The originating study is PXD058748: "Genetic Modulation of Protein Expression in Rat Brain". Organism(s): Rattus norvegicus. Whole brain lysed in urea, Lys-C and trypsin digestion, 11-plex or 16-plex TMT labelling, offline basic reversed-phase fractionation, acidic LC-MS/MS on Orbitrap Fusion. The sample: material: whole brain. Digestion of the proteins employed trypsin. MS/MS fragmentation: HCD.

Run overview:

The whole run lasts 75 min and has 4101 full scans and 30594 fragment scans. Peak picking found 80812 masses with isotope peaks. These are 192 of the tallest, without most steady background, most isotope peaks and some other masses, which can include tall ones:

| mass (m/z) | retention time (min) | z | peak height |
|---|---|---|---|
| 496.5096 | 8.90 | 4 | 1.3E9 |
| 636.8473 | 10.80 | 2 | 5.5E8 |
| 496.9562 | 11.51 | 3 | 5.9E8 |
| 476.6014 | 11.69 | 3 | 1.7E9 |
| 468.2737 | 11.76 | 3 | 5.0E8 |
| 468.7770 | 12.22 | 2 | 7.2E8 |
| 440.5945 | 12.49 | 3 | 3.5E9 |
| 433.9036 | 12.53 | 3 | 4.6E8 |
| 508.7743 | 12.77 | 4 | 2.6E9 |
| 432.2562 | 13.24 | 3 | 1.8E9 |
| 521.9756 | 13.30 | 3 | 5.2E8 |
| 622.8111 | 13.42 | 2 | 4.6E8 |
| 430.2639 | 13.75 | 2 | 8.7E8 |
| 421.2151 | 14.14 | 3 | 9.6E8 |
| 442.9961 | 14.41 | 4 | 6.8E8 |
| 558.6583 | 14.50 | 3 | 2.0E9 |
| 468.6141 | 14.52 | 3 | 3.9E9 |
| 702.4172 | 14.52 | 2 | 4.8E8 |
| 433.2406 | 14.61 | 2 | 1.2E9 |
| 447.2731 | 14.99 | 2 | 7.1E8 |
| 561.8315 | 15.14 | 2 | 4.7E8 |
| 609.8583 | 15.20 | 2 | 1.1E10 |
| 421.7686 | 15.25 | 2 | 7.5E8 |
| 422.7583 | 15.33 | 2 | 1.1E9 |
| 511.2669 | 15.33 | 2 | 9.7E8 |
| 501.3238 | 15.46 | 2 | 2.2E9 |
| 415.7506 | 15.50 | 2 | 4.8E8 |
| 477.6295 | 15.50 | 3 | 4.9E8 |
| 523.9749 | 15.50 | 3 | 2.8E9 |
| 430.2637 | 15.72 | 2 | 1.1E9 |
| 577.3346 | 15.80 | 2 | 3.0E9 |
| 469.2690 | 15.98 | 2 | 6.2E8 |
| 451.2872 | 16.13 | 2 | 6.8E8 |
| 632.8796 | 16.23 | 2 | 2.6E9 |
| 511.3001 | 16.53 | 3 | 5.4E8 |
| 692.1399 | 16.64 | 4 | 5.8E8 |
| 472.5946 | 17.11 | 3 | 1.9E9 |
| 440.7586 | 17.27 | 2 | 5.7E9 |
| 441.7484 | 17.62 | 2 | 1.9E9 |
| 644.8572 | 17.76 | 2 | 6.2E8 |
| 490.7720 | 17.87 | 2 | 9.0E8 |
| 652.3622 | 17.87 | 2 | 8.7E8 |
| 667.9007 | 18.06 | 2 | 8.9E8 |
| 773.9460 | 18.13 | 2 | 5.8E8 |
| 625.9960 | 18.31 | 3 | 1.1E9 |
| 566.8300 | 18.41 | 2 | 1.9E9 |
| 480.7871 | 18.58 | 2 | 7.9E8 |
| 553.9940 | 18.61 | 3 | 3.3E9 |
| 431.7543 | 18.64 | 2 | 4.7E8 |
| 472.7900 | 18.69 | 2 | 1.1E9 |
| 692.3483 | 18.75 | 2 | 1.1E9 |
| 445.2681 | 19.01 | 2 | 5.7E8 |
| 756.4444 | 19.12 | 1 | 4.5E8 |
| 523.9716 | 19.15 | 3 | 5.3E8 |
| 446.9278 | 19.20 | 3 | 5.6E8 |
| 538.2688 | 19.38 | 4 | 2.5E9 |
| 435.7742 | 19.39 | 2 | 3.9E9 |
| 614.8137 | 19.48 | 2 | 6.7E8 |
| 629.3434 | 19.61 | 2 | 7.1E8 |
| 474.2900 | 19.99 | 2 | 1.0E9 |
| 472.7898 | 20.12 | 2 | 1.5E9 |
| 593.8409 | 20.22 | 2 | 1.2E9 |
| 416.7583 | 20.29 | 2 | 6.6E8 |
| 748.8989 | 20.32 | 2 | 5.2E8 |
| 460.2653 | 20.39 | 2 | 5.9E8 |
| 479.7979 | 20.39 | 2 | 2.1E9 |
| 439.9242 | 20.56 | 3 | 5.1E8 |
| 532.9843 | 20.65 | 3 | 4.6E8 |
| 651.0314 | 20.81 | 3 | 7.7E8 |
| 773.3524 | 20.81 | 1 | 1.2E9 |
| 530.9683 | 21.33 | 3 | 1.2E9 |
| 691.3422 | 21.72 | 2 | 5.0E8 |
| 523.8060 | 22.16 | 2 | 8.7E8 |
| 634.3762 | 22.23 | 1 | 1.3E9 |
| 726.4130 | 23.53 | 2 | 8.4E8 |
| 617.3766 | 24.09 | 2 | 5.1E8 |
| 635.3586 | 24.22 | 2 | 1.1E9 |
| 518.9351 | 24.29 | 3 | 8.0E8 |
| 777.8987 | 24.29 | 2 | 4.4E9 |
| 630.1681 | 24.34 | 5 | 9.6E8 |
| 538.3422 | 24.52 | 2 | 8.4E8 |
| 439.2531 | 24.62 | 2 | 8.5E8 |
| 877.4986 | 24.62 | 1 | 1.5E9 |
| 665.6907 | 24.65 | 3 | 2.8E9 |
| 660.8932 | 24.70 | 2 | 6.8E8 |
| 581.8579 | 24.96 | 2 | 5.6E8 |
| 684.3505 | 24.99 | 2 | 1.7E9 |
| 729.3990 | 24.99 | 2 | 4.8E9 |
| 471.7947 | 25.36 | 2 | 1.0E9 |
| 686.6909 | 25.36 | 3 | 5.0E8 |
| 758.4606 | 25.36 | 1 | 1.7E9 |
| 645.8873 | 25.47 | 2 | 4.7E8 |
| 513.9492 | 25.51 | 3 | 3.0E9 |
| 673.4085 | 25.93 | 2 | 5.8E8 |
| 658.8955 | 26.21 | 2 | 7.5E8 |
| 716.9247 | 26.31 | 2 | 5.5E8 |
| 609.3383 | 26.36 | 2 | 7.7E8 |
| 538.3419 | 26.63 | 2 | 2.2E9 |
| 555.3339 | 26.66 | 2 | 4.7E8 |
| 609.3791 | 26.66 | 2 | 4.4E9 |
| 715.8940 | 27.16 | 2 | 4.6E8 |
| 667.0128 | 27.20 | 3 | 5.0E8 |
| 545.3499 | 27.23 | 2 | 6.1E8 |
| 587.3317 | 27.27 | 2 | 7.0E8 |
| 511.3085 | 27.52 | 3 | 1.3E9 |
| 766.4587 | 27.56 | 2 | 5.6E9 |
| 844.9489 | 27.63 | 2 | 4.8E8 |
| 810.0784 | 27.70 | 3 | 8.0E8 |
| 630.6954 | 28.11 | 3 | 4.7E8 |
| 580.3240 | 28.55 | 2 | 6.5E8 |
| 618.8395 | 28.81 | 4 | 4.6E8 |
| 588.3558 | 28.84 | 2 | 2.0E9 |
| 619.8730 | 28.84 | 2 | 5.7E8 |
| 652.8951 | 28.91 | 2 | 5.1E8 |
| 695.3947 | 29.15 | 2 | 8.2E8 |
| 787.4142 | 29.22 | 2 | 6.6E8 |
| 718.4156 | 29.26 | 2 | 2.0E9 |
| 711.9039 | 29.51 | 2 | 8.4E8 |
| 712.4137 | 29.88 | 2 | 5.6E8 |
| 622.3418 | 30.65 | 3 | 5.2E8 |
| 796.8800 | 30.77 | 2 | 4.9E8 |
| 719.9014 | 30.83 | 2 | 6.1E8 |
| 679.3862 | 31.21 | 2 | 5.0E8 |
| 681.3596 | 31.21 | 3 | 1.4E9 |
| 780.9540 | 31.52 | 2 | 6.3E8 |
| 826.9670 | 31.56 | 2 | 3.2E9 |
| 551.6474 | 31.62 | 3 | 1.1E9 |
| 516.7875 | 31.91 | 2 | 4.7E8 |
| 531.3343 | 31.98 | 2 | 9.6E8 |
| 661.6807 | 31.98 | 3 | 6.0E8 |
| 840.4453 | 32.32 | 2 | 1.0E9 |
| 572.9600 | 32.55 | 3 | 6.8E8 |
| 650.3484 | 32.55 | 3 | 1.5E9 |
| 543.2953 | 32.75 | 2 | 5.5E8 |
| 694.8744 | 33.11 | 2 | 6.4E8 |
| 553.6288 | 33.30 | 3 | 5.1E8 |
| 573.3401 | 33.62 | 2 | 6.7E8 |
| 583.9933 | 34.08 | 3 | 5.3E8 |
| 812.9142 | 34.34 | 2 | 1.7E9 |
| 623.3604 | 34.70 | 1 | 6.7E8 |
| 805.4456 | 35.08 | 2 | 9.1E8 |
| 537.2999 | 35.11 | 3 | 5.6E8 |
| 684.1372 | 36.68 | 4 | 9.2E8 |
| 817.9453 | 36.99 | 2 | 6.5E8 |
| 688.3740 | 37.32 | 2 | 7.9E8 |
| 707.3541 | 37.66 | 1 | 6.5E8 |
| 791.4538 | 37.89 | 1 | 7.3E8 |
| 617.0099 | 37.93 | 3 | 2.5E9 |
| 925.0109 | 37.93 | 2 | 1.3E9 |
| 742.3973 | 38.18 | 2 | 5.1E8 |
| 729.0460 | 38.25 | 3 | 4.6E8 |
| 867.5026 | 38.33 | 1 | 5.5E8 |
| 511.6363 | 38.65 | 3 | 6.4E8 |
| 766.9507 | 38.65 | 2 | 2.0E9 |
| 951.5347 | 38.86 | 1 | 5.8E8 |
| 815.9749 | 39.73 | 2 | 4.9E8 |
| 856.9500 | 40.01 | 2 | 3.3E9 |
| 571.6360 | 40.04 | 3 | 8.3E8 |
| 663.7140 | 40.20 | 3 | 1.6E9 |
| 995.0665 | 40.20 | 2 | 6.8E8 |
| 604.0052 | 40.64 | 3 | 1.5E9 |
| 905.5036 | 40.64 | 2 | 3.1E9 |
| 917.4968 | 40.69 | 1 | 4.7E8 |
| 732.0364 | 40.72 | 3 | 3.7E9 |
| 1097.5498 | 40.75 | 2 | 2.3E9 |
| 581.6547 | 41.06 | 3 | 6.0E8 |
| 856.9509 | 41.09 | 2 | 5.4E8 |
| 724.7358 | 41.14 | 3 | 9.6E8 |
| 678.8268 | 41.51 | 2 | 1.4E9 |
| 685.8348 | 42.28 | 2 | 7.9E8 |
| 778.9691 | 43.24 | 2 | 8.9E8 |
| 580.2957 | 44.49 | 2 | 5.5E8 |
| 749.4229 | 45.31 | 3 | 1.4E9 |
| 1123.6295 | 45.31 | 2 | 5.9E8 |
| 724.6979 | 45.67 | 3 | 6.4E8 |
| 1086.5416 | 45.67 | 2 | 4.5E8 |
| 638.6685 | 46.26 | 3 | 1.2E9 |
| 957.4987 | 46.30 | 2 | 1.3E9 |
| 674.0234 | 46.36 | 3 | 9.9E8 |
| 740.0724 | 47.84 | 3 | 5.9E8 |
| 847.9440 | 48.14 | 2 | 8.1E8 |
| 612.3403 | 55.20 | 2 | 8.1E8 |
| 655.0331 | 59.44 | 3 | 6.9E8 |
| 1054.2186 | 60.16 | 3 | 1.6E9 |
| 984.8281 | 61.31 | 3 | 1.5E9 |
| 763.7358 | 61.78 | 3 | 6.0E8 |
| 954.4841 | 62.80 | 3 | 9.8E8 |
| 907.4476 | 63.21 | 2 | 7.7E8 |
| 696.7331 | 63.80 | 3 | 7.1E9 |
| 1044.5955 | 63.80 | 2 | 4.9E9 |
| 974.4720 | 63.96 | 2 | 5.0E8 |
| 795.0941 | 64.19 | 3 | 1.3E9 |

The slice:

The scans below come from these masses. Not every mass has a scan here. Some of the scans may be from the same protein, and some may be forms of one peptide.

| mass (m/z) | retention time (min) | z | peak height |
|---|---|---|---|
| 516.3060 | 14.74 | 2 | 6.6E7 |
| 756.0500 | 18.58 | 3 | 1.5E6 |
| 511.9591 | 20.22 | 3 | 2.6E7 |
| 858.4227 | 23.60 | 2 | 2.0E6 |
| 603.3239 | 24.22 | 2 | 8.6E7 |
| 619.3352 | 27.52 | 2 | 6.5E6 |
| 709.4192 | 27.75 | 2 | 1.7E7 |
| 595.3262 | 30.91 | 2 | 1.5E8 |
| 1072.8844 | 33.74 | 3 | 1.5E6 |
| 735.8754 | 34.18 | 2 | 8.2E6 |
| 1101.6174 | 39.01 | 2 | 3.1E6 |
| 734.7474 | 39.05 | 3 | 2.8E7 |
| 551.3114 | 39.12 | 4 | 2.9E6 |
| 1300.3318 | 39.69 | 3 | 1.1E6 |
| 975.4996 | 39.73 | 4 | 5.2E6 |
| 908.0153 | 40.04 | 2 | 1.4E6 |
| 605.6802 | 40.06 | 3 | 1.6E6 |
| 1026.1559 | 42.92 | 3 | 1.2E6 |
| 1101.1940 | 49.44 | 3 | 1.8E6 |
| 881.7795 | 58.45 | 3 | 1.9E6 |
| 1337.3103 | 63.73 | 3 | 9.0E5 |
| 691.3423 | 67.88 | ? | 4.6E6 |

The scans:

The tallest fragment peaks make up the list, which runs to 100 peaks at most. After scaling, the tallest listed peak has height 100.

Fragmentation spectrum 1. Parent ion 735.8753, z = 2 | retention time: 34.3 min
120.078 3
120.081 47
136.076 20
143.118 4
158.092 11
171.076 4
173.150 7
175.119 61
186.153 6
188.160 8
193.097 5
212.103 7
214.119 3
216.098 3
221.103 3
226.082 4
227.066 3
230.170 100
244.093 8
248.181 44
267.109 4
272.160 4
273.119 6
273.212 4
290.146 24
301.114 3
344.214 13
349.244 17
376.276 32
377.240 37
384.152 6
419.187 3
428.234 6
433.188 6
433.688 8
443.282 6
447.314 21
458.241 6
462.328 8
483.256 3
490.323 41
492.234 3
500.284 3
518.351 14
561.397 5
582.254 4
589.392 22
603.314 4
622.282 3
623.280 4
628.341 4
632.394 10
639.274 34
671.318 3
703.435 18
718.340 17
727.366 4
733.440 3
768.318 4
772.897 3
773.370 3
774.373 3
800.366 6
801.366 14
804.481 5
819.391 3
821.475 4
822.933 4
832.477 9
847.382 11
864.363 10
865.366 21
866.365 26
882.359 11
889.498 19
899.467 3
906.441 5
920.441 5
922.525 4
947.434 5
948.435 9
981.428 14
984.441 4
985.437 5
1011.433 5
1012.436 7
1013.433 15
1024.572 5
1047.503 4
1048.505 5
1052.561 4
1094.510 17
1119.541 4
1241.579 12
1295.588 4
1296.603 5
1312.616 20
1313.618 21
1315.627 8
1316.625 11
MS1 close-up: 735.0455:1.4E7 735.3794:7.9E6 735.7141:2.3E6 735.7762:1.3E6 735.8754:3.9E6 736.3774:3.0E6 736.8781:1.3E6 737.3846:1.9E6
Assigned peaks: y1 = 175.119, y2 = 290.146, y3 = 419.187, y4 = 582.254, y5 = 639.274, y6 = 768.318, y7 = 882.359, y8 = 981.428, y9 = 1094.510, b1 = 377.240, b2 = 490.323, b3 = 589.392, b4 = 703.435, b5 = 832.477, b6 = 889.498, b7 = 1052.561, y1-NH3 = 158.092, y2-NH3 = 273.119, a1 = 349.244, a2 = 462.328, a3 = 561.397, a5 = 804.481, a7 = 1024.572, parent-NH3++ = 727.366, int NEG = 301.114, imm(F) = 120.081, imm(Y) = 136.076, whole tag = 230.170
Match: (tmt)-FLVNEGYEDR
Confidence in the match: 99%

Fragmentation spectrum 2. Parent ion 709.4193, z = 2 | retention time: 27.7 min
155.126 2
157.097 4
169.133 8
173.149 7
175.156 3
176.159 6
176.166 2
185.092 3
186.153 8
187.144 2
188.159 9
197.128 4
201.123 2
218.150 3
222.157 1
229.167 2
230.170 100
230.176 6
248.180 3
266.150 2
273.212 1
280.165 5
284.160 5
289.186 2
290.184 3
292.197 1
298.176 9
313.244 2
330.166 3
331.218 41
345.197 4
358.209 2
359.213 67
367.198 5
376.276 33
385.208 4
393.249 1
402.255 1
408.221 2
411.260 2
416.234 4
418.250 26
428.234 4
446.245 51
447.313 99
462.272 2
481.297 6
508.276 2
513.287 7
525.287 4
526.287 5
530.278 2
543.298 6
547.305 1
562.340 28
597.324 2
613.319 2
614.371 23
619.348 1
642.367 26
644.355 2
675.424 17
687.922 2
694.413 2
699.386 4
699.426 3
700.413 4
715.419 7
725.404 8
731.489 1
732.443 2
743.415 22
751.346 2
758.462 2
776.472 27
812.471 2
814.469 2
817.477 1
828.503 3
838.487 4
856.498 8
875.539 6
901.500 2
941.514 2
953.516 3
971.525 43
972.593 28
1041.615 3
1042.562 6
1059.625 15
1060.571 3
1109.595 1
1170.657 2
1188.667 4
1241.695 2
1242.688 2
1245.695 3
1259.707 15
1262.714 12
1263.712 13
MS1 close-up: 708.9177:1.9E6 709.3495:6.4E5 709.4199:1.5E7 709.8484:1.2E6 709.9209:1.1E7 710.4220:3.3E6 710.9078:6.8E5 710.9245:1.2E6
Assigned peaks: y1 = 376.276, y2 = 447.313, y3 = 562.340, y4 = 675.424, y5 = 776.472, y6 = 875.539, y7 = 972.593, y8 = 1059.625, b1 = 359.213, b2 = 446.245, b3 = 543.298, b4 = 642.367, b5 = 743.415, b6 = 856.498, b7 = 971.525, b8 = 1042.562, y5-H2O = 758.462, y8-H2O = 1041.615, b2-H2O = 428.234, b3-H2O = 525.287, b5-H2O = 725.404, b6-H2O = 838.487, b7-H2O = 953.516, a1 = 331.218, a2 = 418.250, a4 = 614.371, a5 = 715.419, a6 = 828.503, parent-H2O++ = 700.413, int SP-CO = 157.097, int PV-CO = 169.133, int SP = 185.092, int PV = 197.128, int VT = 201.123, int SPV-H2O = 266.150, int PVT-H2O = 280.165, int SPV = 284.160, int PVT = 298.176, int TLD = 330.166, int SPVT = 385.208, int PVTL = 411.260, int PVTLD = 526.287, int PVTLDA = 597.324, whole tag = 230.170
Match: (tmt)-ESPVTLDAK(tmt)
Confidence in the match: 99%

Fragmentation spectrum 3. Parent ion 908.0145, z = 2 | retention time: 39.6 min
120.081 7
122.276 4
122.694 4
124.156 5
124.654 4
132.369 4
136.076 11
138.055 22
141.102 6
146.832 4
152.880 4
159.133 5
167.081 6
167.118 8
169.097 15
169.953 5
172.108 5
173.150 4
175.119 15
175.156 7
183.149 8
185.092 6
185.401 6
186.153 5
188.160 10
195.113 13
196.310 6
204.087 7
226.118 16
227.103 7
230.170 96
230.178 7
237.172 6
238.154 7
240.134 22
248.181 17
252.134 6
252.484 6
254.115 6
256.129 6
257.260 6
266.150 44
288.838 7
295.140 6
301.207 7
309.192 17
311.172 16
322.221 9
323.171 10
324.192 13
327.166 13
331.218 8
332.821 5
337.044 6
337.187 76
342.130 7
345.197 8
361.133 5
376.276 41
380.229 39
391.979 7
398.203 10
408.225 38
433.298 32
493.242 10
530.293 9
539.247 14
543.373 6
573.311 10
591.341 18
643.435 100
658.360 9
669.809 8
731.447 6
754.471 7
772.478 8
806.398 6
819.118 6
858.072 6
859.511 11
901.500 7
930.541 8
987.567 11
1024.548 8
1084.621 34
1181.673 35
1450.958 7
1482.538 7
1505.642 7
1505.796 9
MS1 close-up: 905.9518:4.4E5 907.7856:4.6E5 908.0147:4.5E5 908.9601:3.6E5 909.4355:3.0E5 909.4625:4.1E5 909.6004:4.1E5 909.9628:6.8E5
Assigned peaks: y1 = 376.276, y2 = 433.298, y4 = 643.435, y5 = 772.478, y6 = 859.511, y7 = 930.541, y8 = 987.567, y9 = 1084.621, y10 = 1181.673, y10++ = 591.341, b3 = 324.192, y5-H2O = 754.471, int PGA = 226.118, int PAA = 240.134, int PPG = 252.134, int PPA = 266.150, int PAAA = 311.172, int APPG = 323.171, int PPAA = 337.187, int PPAAA = 408.225, int PPGASE = 539.247, whole tag = 230.170
Match: (ac)-ALPPAAAPPGASEPLGK(tmt)
Confidence in the match: 99%

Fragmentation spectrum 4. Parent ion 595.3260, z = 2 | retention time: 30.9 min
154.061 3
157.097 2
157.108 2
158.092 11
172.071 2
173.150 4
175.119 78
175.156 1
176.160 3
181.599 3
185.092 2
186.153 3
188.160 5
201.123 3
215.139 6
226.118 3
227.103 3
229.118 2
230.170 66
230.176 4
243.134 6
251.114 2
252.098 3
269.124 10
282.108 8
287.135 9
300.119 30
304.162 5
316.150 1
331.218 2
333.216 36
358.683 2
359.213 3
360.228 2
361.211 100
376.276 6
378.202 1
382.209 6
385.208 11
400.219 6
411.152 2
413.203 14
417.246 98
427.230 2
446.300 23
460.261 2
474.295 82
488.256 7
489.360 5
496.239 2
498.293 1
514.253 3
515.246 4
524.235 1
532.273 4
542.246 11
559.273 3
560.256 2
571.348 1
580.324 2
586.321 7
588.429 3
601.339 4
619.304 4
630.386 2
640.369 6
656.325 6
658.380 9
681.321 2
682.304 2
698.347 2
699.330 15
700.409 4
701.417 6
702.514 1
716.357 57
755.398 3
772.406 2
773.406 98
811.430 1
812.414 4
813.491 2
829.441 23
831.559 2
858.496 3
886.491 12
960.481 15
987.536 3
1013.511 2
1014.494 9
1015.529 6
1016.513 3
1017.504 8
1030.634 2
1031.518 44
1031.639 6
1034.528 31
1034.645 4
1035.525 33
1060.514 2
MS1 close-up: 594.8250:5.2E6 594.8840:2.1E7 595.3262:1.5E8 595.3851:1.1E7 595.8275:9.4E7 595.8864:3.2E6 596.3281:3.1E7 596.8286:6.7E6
Assigned peaks: y1 = 175.119, y2 = 304.162, y3 = 417.246, y4 = 532.273, y5 = 619.304, y6 = 716.357, y6++ = 358.683, y7 = 829.441, b1 = 361.211, b2 = 474.295, b3 = 571.348, b4 = 658.380, b5 = 773.406, b6 = 886.491, b7 = 1015.529, y1-H2O = 157.108, y1-NH3 = 158.092, y2-NH3 = 287.135, y3-NH3 = 400.219, y4-NH3 = 515.246, y6-H2O = 698.347, y6-NH3 = 699.330, y7-H2O = 811.430, y7-NH3 = 812.414, b4-H2O = 640.369, b5-H2O = 755.398, a1 = 333.216, a2 = 446.300, a4 = 630.386, a6 = 858.496, a7 = 987.536, parent-H2O++ = 586.321, int PS-CO = 157.097, int PS = 185.092, int DL-CO = 201.123, int LE-CO = 215.139, int DL = 229.118, int LE = 243.134, int PSD-H2O = 282.108, int PSD = 300.119, int SDL = 316.150, int IPSD = 413.203, int PSDLE = 542.246, whole tag = 230.170
Match: (tmt)-MIPSDLER
Confidence in the match: 99%

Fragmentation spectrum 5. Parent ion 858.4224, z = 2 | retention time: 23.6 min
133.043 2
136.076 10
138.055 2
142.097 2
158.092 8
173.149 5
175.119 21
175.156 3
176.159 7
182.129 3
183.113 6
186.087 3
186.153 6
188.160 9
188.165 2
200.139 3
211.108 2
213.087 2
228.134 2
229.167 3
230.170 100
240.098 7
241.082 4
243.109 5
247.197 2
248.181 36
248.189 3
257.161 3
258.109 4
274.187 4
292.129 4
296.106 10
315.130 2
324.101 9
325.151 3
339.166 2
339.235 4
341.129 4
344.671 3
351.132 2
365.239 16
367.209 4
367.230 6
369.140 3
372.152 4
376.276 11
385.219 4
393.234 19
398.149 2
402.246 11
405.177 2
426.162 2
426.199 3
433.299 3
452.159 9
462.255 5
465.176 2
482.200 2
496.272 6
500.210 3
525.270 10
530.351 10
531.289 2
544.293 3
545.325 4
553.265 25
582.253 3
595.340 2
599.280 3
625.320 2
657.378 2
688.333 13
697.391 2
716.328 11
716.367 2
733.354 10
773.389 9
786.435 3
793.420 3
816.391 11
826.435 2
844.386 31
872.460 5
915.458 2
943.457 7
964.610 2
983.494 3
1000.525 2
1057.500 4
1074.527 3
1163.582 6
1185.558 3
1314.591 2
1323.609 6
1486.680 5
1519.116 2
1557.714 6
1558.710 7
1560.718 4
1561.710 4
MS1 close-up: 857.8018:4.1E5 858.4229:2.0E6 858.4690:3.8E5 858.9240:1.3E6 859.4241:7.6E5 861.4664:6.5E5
Assigned peaks: y1 = 175.119, y2 = 274.187, y3 = 402.246, y4 = 531.289, y6 = 716.367, y7 = 773.389, y8 = 872.460, y9 = 1000.525, y10 = 1163.582, y11 = 1323.609, b1 = 393.234, b2 = 553.265, b3 = 716.328, b4 = 844.386, b5 = 943.457, b7 = 1057.500, b8 = 1185.558, b9 = 1314.591, y1-NH3 = 158.092, y2-NH3 = 257.161, y3-NH3 = 385.219, y9-NH3 = 983.494, a1 = 365.239, a2 = 525.270, a3 = 688.333, a4 = 816.391, a5 = 915.458, int GGQ = 243.109, int GQE = 315.130, int GGQE = 372.152, int C(cam)YQ = 452.159, imm(C(cam)) = 133.043, imm(Y) = 136.076, whole tag = 230.170
Match: (tmt)-YC(cam)YQVGGQEQVR
Confidence in the match: 99%

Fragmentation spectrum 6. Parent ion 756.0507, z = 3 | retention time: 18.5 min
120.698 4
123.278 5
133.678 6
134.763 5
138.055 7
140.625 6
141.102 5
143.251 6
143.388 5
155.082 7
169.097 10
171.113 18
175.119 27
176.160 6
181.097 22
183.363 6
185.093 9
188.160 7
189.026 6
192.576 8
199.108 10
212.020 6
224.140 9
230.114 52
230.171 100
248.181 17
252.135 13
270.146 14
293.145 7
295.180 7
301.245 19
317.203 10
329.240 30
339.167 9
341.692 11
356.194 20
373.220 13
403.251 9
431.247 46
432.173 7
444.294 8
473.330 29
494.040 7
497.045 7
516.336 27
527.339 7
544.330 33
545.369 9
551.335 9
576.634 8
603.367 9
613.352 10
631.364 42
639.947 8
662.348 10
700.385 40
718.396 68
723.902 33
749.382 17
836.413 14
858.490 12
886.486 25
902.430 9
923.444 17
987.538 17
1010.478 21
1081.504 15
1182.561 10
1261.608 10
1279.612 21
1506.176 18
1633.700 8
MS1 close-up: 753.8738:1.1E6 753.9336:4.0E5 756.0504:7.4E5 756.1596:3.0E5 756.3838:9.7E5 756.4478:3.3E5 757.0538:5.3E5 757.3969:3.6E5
Assigned peaks: y1 = 175.119, y3 = 373.220, y6 = 662.348, y7 = 749.382, y8 = 836.413, y9 = 923.444, y10 = 1010.478, y12 = 1182.561, y13 = 1279.612, b1 = 317.203, b2 = 431.247, b3 = 544.330, b4 = 631.364, b5 = 718.396, b7 = 886.486, b8 = 987.538, y3-NH3 = 356.194, y13-H2O = 1261.608, b4-H2O = 613.352, b5-H2O = 700.385, a2 = 403.251, a3 = 516.336, a4 = 603.367, a7 = 858.490, int PA-CO = 141.102, int PA = 169.097, int TP-CO = 171.113, int TP-H2O = 181.097, int SP = 185.093, int TP = 199.108, int PAT-H2O = 252.135, int PAT = 270.146, whole tag = 230.171
Match: (tmt)-SNISSPATPTASSSSSTTPTR
Confidence in the match: 99%

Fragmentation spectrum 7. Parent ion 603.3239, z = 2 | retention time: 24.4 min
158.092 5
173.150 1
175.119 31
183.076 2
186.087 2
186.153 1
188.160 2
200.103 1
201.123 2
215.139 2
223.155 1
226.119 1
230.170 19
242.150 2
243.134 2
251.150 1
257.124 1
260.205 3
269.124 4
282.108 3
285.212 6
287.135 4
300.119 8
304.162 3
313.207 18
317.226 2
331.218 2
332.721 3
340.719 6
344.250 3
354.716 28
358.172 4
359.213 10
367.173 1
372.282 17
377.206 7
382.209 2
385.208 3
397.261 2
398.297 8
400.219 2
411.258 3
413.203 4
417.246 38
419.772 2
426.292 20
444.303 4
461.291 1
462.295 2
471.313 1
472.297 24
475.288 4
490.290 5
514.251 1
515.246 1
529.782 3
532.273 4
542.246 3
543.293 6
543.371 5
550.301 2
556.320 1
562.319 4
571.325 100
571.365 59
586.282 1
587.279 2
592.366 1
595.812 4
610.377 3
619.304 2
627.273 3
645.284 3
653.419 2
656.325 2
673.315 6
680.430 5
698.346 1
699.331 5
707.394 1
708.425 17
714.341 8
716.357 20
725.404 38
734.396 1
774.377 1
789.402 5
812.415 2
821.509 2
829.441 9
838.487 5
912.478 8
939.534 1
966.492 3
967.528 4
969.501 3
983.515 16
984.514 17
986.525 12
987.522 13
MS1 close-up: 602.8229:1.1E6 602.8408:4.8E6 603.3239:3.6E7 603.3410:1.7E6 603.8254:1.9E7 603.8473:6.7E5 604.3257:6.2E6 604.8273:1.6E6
Against scan 4, this peptide measures about 16.00 Da heavier. The peaks in common include scan 4's y1, y2, y3, y4, y5, y6 and y7. Moved by the same mass: scan 4's b1 to 377.206, b2 to 490.290, b5 to 789.402.
Assigned peaks: y1 = 175.119, y2 = 304.162, y3 = 417.246, y4 = 532.273, y5 = 619.304, y6 = 716.357, y7 = 829.441, b1 = 377.206, b2 = 490.290, b5 = 789.402, y1-NH3 = 158.092, y2-NH3 = 287.135, y3-NH3 = 400.219, y4-NH3 = 515.246, y6-H2O = 698.346, y6-NH3 = 699.331, y7-NH3 = 812.415, b2-CH4SO = 426.292, b4-CH4SO = 610.377, b5-CH4SO = 725.404, b6-CH4SO = 838.487, b7-CH4SO = 967.528, a2 = 462.295, parent-CH4SO++ = 571.325, whole tag = 230.170
Match: (tmt)-M(ox)IPSDLER
Confidence in the match: 99%

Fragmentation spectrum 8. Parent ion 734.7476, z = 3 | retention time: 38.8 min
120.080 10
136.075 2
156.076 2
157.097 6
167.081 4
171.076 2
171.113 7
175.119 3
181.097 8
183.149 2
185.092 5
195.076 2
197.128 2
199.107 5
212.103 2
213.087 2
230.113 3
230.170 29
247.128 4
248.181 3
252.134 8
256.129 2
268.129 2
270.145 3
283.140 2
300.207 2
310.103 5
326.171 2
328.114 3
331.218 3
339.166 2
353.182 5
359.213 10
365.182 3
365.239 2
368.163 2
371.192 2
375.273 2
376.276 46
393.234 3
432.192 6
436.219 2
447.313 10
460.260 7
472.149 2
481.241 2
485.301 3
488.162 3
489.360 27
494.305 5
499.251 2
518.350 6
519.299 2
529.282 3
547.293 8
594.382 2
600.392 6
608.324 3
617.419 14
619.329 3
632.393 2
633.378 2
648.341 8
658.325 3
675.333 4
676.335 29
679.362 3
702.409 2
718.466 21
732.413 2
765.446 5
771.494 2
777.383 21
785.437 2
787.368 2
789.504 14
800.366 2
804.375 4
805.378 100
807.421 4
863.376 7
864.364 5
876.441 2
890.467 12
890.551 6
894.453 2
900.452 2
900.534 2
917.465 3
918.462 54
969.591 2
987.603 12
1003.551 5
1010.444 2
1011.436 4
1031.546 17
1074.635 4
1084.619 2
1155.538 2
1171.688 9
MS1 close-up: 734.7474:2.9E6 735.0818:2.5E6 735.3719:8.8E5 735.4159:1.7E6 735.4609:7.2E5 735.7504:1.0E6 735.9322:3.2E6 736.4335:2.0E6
Assigned peaks: y1 = 376.276, y2 = 489.360, y3 = 617.419, y4 = 718.466, y5 = 789.504, y6 = 890.551, y7 = 987.603, y7++ = 494.305, y8 = 1074.635, y9 = 1171.688, b1 = 359.213, b2 = 460.260, b3 = 547.293, b4 = 676.335, b5 = 805.378, b6 = 918.462, b7 = 1031.546, y3-NH3 = 600.392, y5-H2O = 771.494, y7-H2O = 969.591, y7-H2O++ = 485.301, b3-H2O = 529.282, b4-H2O = 658.325, b5-H2O = 787.368, b6-H2O = 900.452, a1 = 331.218, a3 = 519.299, a4 = 648.341, a5 = 777.383, a6 = 890.467, a7 = 1003.551, int PS-CO = 157.097, int PS-H2O = 167.081, int PT-CO = 171.113, int PT-H2O = 181.097, int PS = 185.092, int PT = 199.107, int TQ-H2O = 212.103, int TQ = 230.113, int PTA-H2O = 252.134, int PTA = 270.145, int PTAT = 371.192, int PTATQ = 499.251, whole tag = 230.170
Match: (tmt)-ETSEELLPSPTATQIK(tmt)
Confidence in the match: 99%

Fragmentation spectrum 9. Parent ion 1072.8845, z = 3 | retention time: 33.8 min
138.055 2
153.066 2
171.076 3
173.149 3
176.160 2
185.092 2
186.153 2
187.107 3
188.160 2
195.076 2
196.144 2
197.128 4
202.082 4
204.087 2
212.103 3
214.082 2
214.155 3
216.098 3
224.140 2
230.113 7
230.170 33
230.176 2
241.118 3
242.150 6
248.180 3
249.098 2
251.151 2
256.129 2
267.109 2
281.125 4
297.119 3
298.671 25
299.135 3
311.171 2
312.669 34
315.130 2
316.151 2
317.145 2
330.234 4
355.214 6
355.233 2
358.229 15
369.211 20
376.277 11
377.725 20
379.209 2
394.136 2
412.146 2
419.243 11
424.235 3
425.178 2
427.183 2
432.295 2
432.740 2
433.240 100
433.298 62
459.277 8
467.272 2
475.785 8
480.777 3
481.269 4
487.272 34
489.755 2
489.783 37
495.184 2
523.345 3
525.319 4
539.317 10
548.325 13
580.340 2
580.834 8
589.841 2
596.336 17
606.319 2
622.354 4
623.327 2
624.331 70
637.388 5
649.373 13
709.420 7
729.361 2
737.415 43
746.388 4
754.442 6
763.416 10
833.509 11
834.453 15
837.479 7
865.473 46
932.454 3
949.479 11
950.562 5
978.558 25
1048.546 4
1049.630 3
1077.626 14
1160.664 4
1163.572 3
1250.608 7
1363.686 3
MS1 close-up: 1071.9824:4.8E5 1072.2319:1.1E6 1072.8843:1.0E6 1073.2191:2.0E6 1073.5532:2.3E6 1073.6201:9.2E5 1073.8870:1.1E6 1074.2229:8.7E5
Assigned peaks: y1 = 376.277, y2 = 433.298, y3 = 548.325, y4 = 649.373, y5 = 763.416, y6 = 834.453, y7 = 949.479, y8 = 1048.546, y9 = 1163.572, y10 = 1250.608, y11 = 1363.686, b1 = 358.229, b2 = 487.272, b3 = 624.331, b3++ = 312.669, b4 = 737.415, b4++ = 369.211, b5 = 865.473, b5++ = 433.240, b6 = 978.558, b6++ = 489.783, b7 = 1077.626, b7++ = 539.317, b8++ = 589.841, y7-NH3 = 932.454, b3-H2O = 606.319, b5-H2O++ = 424.235, b6-H2O++ = 480.777, b6-NH3++ = 481.269, b8-H2O = 1160.664, b8-H2O++ = 580.834, a1 = 330.234, a2 = 459.277, a3 = 596.336, a4 = 709.420, a5 = 837.479, a6 = 950.562, a7 = 1049.630, int NS = 202.082, int TQ-H2O = 212.103, int LQ-CO = 214.155, int TN = 216.098, int TQ = 230.113, int LQ = 242.150, int EH-H2O = 249.098, int HL = 251.151, int EH = 267.109, int TTN-H2O = 299.135, int LSD = 316.151, int TTN = 317.145, int LQL = 355.233, int HLQ = 379.209, whole tag = 230.170
Match: (tmt)-QEHLQLVTTNSGSTQLSDVDANTDGK(tmt)
Confidence in the match: 99%

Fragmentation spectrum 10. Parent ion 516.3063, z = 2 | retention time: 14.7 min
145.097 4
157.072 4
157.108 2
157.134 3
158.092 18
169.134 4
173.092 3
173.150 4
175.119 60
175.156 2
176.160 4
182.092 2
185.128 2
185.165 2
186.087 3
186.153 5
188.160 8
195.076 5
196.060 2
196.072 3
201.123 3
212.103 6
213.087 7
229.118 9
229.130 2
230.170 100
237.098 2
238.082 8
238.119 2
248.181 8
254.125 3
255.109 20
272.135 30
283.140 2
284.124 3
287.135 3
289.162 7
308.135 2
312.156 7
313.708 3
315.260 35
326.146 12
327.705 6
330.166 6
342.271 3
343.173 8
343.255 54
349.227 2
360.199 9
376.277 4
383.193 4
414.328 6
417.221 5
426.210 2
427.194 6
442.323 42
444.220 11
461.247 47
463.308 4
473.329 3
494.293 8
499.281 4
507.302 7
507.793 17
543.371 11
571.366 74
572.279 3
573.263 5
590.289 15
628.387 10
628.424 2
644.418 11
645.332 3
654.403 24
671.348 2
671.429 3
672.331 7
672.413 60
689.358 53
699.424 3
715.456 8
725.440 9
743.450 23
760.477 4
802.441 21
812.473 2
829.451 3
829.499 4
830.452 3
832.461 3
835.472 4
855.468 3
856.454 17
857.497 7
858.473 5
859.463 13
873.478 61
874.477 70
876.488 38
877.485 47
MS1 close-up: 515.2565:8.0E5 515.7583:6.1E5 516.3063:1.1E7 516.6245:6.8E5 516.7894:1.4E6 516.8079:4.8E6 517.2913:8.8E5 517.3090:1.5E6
Assigned peaks: y1 = 175.119, y2 = 289.162, y3 = 360.199, y4 = 461.247, y5 = 590.289, y6 = 689.358, b1 = 343.255, b2 = 442.323, b3 = 571.366, b4 = 672.413, b5 = 743.450, b6 = 857.497, y1-H2O = 157.108, y1-NH3 = 158.092, y2-NH3 = 272.135, y3-NH3 = 343.173, y4-NH3 = 444.220, y5-H2O = 572.279, y5-NH3 = 573.263, y5-NH3++ = 287.135, y6-H2O = 671.348, y6-NH3 = 672.331, b4-H2O = 654.403, b5-H2O = 725.440, a1 = 315.260, a2 = 414.328, a3 = 543.371, a4 = 644.418, a5 = 715.456, a6 = 829.499, parent-H2O++ = 507.302, parent-NH3++ = 507.793, int TA-CO = 145.097, int TA = 173.092, int AN = 186.087, int VE-CO = 201.123, int VE = 229.118, int VET-H2O = 312.156, int VET = 330.166, whole tag = 230.170
Match: (tmt)-IVETANR
Confidence in the match: 99%

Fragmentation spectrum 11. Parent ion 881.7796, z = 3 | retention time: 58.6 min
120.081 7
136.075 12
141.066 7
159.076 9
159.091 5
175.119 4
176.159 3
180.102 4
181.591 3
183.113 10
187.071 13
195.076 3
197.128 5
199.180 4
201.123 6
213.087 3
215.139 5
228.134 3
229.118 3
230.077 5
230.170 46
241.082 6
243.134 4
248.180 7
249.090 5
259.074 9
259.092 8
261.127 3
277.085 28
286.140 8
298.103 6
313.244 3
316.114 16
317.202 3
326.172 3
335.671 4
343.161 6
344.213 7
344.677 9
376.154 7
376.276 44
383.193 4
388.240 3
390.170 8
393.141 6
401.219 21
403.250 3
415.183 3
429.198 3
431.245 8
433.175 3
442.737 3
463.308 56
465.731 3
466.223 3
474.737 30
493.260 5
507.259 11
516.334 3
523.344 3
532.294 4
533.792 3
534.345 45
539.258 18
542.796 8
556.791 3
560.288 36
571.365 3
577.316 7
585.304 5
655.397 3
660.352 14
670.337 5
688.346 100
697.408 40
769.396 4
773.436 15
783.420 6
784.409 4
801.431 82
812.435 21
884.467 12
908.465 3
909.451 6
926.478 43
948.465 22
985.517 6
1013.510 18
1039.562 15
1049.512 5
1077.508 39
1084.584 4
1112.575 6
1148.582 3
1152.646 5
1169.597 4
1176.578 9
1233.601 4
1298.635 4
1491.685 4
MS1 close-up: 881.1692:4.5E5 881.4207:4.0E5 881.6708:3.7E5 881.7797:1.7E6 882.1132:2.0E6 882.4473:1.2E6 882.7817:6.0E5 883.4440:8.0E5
Assigned peaks: y1 = 376.276, y2 = 463.308, y3 = 534.345, y4 = 697.408, y5 = 812.435, y6 = 926.478, y7 = 1039.562, y8 = 1152.646, b1 = 344.213, b2 = 431.245, b3 = 560.288, b4 = 688.346, b5 = 801.431, b6 = 948.465, b7 = 1077.508, b8 = 1176.578, b9 = 1233.601, b11 = 1491.685, y3-H2O = 516.334, y6-H2O = 908.465, y6-NH3 = 909.451, b4-H2O = 670.337, b5-H2O = 783.420, b5-NH3 = 784.409, b6-CH4SO = 884.467, b7-CH4SO = 1013.510, b8-CH4SO = 1112.575, b9-CH4SO = 1169.597, b10-CH4SO = 1298.635, a2 = 403.250, a3 = 532.294, a4 = 660.352, a5 = 773.436, a7 = 1049.512, a8 = 1148.582, int AS-H2O = 141.066, int AS = 159.076, int GE = 187.071, int EV-CO = 201.123, int EL-CO = 215.139, int IN = 228.134, int EV = 229.118, int ND = 230.077, int EE-H2O = 241.082, int EL = 243.134, int M(ox)E-CO = 249.090, int M(ox)E-H2O = 259.074, int EE = 259.092, int IM(ox) = 261.127, int M(ox)E = 277.085, int EVG = 286.140, int GEE-H2O = 298.103, int GEE = 316.114, int IND = 343.161, int M(ox)EV = 376.154, int IM(ox)E = 390.170, int NDY = 393.141, int EVGE = 415.183, int GEEL = 429.198, int M(ox)EVG = 433.175, imm(Y) = 136.075, whole tag = 230.170
Match: (tmt)-NSEQIM(ox)EVGEELINDYASK(tmt)
Confidence in the match: 99%

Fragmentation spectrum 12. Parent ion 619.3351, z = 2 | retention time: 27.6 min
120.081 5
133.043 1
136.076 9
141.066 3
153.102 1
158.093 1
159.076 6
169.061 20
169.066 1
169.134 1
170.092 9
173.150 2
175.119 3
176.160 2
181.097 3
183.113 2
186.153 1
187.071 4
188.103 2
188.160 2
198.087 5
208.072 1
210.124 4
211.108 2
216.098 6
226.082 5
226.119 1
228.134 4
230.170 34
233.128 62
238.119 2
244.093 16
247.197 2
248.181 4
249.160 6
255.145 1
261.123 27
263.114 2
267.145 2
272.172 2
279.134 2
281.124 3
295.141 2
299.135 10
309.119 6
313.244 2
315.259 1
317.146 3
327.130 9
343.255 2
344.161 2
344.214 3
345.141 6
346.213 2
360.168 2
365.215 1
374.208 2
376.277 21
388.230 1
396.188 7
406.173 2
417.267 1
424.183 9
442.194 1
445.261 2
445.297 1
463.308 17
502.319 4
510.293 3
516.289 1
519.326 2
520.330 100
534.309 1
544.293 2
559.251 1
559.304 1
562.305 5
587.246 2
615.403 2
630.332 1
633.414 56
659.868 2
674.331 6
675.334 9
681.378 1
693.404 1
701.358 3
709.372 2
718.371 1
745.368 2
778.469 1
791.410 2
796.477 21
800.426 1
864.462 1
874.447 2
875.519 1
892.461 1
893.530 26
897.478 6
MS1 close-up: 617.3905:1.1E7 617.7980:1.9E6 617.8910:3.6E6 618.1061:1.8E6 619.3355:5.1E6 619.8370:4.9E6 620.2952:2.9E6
Assigned peaks: y1 = 376.277, y2 = 463.308, y3 = 520.330, y4 = 633.414, y5 = 796.477, y6 = 893.530, b2 = 187.071, b3 = 244.093, b4 = 345.141, b5 = 442.194, y2-H2O = 445.297, y3-H2O = 502.319, y4-H2O = 615.403, y5-H2O = 778.469, y6-H2O = 875.519, b2-H2O = 169.061, b3-H2O = 226.082, b4-H2O = 327.130, b5-H2O = 424.183, b6-H2O = 587.246, a2 = 159.076, a3 = 216.098, a4 = 317.146, int PY-CO = 233.128, int PY = 261.123, int PYI = 374.208, imm(Y) = 136.076, whole tag = 230.170
Match: (ac)-SGGTPYIGSK(tmt)
Confidence in the match: 99%

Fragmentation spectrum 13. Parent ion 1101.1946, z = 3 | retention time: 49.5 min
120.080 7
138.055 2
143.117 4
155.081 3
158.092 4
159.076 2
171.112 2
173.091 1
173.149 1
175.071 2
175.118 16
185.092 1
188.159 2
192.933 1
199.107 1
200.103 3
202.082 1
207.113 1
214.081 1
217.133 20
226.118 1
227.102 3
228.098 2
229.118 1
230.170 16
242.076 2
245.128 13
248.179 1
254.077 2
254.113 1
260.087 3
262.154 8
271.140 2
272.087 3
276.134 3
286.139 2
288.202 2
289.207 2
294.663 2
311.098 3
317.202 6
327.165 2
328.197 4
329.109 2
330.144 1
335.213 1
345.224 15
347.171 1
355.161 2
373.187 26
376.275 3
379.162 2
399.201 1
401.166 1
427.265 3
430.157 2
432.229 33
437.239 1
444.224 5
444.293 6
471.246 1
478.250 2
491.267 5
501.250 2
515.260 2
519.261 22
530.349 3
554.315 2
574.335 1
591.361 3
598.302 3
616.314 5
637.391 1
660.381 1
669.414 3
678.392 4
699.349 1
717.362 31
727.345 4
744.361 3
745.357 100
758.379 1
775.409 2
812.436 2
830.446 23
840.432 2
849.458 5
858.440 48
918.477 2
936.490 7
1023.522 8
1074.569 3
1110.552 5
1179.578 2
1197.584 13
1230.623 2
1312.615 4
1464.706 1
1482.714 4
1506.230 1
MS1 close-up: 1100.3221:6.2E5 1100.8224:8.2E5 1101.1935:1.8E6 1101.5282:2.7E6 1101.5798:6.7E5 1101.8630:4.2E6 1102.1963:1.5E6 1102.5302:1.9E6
Assigned peaks: y1 = 175.118, y2 = 288.202, y3 = 345.224, y4 = 444.293, y5 = 591.361, y6 = 678.392, y8 = 849.458, y9 = 936.490, y10 = 1023.522, y11 = 1110.552, y12 = 1197.584, y13 = 1312.615, y15 = 1482.714, b1 = 317.202, b2 = 432.229, b3 = 519.261, b4 = 616.314, b5 = 745.357, b6 = 858.440, b9 = 1230.623, y1-NH3 = 158.092, y3-NH3 = 328.197, y4-NH3 = 427.265, y5-NH3 = 574.335, y6-H2O = 660.381, y7-NH3 = 775.409, y9-H2O = 918.477, y12-H2O = 1179.578, y15-H2O = 1464.706, b3-H2O = 501.250, b4-H2O = 598.302, b5-H2O = 727.345, b6-H2O = 840.432, a1 = 289.207, a3 = 491.267, a5 = 717.362, a6 = 830.446, int GL-CO = 143.117, int AT-H2O = 155.081, int TG = 159.076, int GL = 171.112, int AT = 173.091, int SS = 175.071, int SP = 185.092, int PE-CO = 199.107, int QA = 200.103, int NS = 202.082, int PF-CO = 217.133, int PE = 227.102, int LD = 229.118, int SDG-H2O = 242.076, int PF = 245.128, int SDG = 260.087, int QAA = 271.140, int FQ = 276.134, int DGL = 286.139, int FQA = 347.171, int PFQ = 373.187, int DGLD = 401.166, int PEIP = 437.239, int PFQA = 444.224, int PFQAA = 515.260, imm(F) = 120.080, whole tag = 230.170
Match: (tmt)-SDSPEIPFQAATGSSDGLDSSSSGNSFVGLR
Confidence in the match: 99%

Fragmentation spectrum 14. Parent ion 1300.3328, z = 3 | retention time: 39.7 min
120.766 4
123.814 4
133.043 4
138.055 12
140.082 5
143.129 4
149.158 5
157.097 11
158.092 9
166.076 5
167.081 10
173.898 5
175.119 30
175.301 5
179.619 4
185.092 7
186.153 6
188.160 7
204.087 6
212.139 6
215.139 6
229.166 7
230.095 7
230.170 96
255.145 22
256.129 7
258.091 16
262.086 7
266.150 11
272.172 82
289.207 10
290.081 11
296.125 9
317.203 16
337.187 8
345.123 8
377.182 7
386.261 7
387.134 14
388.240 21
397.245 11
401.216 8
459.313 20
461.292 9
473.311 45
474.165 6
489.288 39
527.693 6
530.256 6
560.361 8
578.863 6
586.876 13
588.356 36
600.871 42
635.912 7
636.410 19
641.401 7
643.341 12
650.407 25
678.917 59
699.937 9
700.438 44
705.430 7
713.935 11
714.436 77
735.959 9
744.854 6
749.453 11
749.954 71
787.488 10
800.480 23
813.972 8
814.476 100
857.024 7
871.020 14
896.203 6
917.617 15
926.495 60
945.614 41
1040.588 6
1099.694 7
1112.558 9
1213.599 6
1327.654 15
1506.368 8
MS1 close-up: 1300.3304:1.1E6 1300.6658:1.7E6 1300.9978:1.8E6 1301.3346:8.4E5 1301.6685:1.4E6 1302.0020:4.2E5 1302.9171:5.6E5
Assigned peaks: y1 = 175.119, y2 = 272.172, y3 = 401.216, y4 = 530.256, y5 = 643.341, y8 = 926.495, y10 = 1112.558, y11 = 1213.599, y12 = 1327.654, b1 = 317.203, b2 = 388.240, b3 = 489.288, b4 = 588.356, b5 = 945.614, b5++ = 473.311, b7 = 1099.694, b8++ = 600.871, b9++ = 650.407, b10++ = 678.917, b11++ = 714.436, b12++ = 749.954, b13++ = 814.476, b14++ = 871.020, y1-NH3 = 158.092, y2-NH3 = 255.145, b9-H2O++ = 641.401, b11-H2O++ = 705.430, a1 = 289.207, a3 = 461.292, a4 = 560.361, a5 = 917.617, int VG = 157.097, int SP-H2O = 167.081, int SP = 185.092, int PC(cam)-CO = 230.095, int PGT = 256.129, int PC(cam) = 258.091, int C(cam)E-CO = 262.086, int C(cam)E = 290.081, int SPC(cam) = 345.123, int PC(cam)E = 387.134, int LVSP = 397.245, int SPC(cam)E = 474.165, imm(C(cam)) = 133.043, whole tag = 230.170
Match: (tmt)-SATVK(tmt)PGTVGAAELVSPC(cam)ESGDNTGEPSVLEEPR
Confidence in the match: 99%

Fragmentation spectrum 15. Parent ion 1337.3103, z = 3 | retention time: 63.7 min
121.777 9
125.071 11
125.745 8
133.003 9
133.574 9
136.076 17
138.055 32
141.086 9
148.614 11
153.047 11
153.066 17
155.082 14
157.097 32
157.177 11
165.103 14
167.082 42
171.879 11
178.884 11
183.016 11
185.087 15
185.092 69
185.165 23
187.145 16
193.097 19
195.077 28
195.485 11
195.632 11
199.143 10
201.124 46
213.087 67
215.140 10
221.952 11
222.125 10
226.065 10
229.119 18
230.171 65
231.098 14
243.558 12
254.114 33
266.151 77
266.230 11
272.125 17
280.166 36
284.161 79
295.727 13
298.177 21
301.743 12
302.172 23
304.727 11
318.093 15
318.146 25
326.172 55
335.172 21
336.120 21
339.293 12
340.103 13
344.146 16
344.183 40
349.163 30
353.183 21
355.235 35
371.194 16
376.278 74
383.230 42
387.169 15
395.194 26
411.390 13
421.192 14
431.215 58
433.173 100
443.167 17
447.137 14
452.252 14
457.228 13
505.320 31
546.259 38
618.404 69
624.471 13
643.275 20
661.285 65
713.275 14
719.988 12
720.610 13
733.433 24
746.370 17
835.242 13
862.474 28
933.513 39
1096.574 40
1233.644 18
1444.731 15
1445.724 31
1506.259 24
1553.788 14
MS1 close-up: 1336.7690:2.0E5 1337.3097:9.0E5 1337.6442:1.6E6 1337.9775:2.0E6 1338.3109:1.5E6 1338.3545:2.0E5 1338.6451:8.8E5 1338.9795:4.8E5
Assigned peaks: y1 = 376.278, y2 = 505.320, y3 = 618.404, y4 = 733.433, y5 = 862.474, y6 = 933.513, y7 = 1096.574, y8 = 1233.644, y10 = 1444.731, b2 = 231.098, b3 = 344.183, b4 = 431.215, b2-H2O = 213.087, b3-H2O = 326.172, int SPS-H2O = 254.114, int PSV-H2O = 266.151, int SPS = 272.125, int LSP-H2O = 280.166, int PSV = 284.161, int LSP = 298.177, int TLS = 302.172, int SDD = 318.093, int PGY = 318.146, int GYD = 336.120, int DLD = 344.146, int PNH = 349.163, int SPSV = 371.194, int PSVV = 383.230, int LFC(cam) = 421.192, int PGYD = 433.173, int SDDE = 447.137, int DLDL = 457.228, int PGYDL = 546.259, int PGYDLD = 661.285, imm(Y) = 136.076, whole tag = 230.171
Match: (ac)-STLSPSVVISDDEPGYDLDLFC(cam)IPNHYAEDLEK(tmt)
Confidence in the match: 90%

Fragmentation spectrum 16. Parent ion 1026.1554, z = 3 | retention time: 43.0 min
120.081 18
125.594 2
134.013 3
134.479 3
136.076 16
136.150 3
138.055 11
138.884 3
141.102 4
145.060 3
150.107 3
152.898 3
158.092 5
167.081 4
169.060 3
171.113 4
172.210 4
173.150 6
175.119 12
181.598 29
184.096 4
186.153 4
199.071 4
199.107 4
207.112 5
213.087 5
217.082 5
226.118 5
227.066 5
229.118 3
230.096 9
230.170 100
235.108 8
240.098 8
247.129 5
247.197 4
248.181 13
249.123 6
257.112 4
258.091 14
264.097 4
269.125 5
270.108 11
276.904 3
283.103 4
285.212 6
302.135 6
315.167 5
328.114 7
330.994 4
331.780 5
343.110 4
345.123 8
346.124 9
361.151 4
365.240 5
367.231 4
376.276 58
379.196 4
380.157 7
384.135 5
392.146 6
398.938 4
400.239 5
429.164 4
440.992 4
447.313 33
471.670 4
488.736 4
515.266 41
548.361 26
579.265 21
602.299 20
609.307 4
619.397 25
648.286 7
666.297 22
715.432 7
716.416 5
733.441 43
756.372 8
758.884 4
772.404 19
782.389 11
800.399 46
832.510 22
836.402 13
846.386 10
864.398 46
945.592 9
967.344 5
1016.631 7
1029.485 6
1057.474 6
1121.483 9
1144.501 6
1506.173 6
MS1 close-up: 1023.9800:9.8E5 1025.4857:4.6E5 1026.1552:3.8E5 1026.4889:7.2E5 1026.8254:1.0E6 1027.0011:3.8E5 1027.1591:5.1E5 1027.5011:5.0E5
Assigned peaks: y1 = 376.276, y2 = 447.313, y3 = 548.361, y4 = 619.397, y5 = 733.441, y6 = 832.510, y7 = 945.592, y8 = 1016.631, b3 = 579.265, b4 = 666.297, b6 = 864.398, b8 = 1121.483, y5-H2O = 715.432, y5-NH3 = 716.416, b2-CH4SO = 400.239, b3-CH4SO = 515.266, b4-CH4SO = 602.299, b4-H2O = 648.286, b6-CH4SO = 800.399, b6-H2O = 846.386, a6 = 836.402, int TEA = 302.135, int EDT-H2O = 328.114, int PC(cam)S = 345.123, int EDT = 346.124, int FED = 392.146, imm(F) = 120.081, whole tag = 230.170
Match: (tmt)-M(ox)SDSPTPC(cam)SGSSFEDTEALVNATAK(tmt)
Confidence in the match: 99%

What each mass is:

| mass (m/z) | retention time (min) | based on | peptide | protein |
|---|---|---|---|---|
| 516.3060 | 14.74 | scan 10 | (tmt)-IVETANR | Ndufaf2 |
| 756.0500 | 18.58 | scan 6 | (tmt)-SNISSPATPTASSSSSTTPTR | Tp53bp1 |
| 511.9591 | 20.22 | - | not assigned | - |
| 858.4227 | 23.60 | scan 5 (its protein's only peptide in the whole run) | (tmt)-YC(cam)YQVGGQEQVR | Ptprm (rests on one peptide) |
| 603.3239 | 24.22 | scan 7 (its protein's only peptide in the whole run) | (tmt)-M(ox)IPSDLER | Gad2 (rests on one peptide) |
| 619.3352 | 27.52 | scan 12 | (ac)-SGGTPYIGSK(tmt) | Lsm14a |
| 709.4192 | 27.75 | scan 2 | (tmt)-ESPVTLDAK(tmt) | Tp53bp1 |
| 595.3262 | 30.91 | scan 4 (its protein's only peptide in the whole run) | (tmt)-MIPSDLER | Gad2 (rests on one peptide) |
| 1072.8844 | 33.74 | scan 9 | (tmt)-QEHLQLVTTNSGSTQLSDVDANTDGK(tmt) | Tp53bp1 |
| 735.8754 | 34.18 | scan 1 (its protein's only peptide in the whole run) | (tmt)-FLVNEGYEDR | Pter (rests on one peptide) |
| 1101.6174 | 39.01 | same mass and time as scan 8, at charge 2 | (tmt)-ETSEELLPSPTATQIK(tmt) | Ndufaf2 |
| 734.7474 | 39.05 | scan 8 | (tmt)-ETSEELLPSPTATQIK(tmt) | Ndufaf2 |
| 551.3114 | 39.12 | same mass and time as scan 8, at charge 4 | (tmt)-ETSEELLPSPTATQIK(tmt) | Ndufaf2 |
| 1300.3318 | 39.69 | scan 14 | (tmt)-SATVK(tmt)PGTVGAAELVSPC(cam)ESGDNTGEPSVLEEPR | Tp53bp1 |
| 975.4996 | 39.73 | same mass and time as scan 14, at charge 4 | (tmt)-SATVK(tmt)PGTVGAAELVSPC(cam)ESGDNTGEPSVLEEPR | Tp53bp1 |
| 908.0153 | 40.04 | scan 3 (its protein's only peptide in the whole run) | (ac)-ALPPAAAPPGASEPLGK(tmt) | Eif4e3 (rests on one peptide) |
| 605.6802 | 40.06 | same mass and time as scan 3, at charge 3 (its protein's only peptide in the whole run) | (ac)-ALPPAAAPPGASEPLGK(tmt) | Eif4e3 (rests on one peptide) |
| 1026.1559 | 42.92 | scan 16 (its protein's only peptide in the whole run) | (tmt)-M(ox)SDSPTPC(cam)SGSSFEDTEALVNATAK(tmt) | Tacc2 (rests on one peptide) |
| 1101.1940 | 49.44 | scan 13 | (tmt)-SDSPEIPFQAATGSSDGLDSSSSGNSFVGLR | Tp53bp1 |
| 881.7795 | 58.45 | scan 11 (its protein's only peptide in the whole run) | (tmt)-NSEQIM(ox)EVGEELINDYASK(tmt) | Emc2 (rests on one peptide) |
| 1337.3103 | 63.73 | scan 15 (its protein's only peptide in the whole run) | (ac)-STLSPSVVISDDEPGYDLDLFC(cam)IPNHYAEDLEK(tmt) | Hprt1 (rests on one peptide) |
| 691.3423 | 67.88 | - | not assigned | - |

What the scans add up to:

- Scans 2, 6, 9, 13 and 14: 5 peptides of TP53-binding protein 1 (Tp53bp1, F1M842). These scans cover residues 195-220, 859-867, 1460-1490, 1631-1651 and 1686-1719 of its 1972 residues.
- Scans 8 and 10: 2 peptides of RGD1560158 (Predicted), isoform CRA_b (Ndufaf2, A6I5J8). These scans cover residues 51-57 and 114-129 of its 166 residues.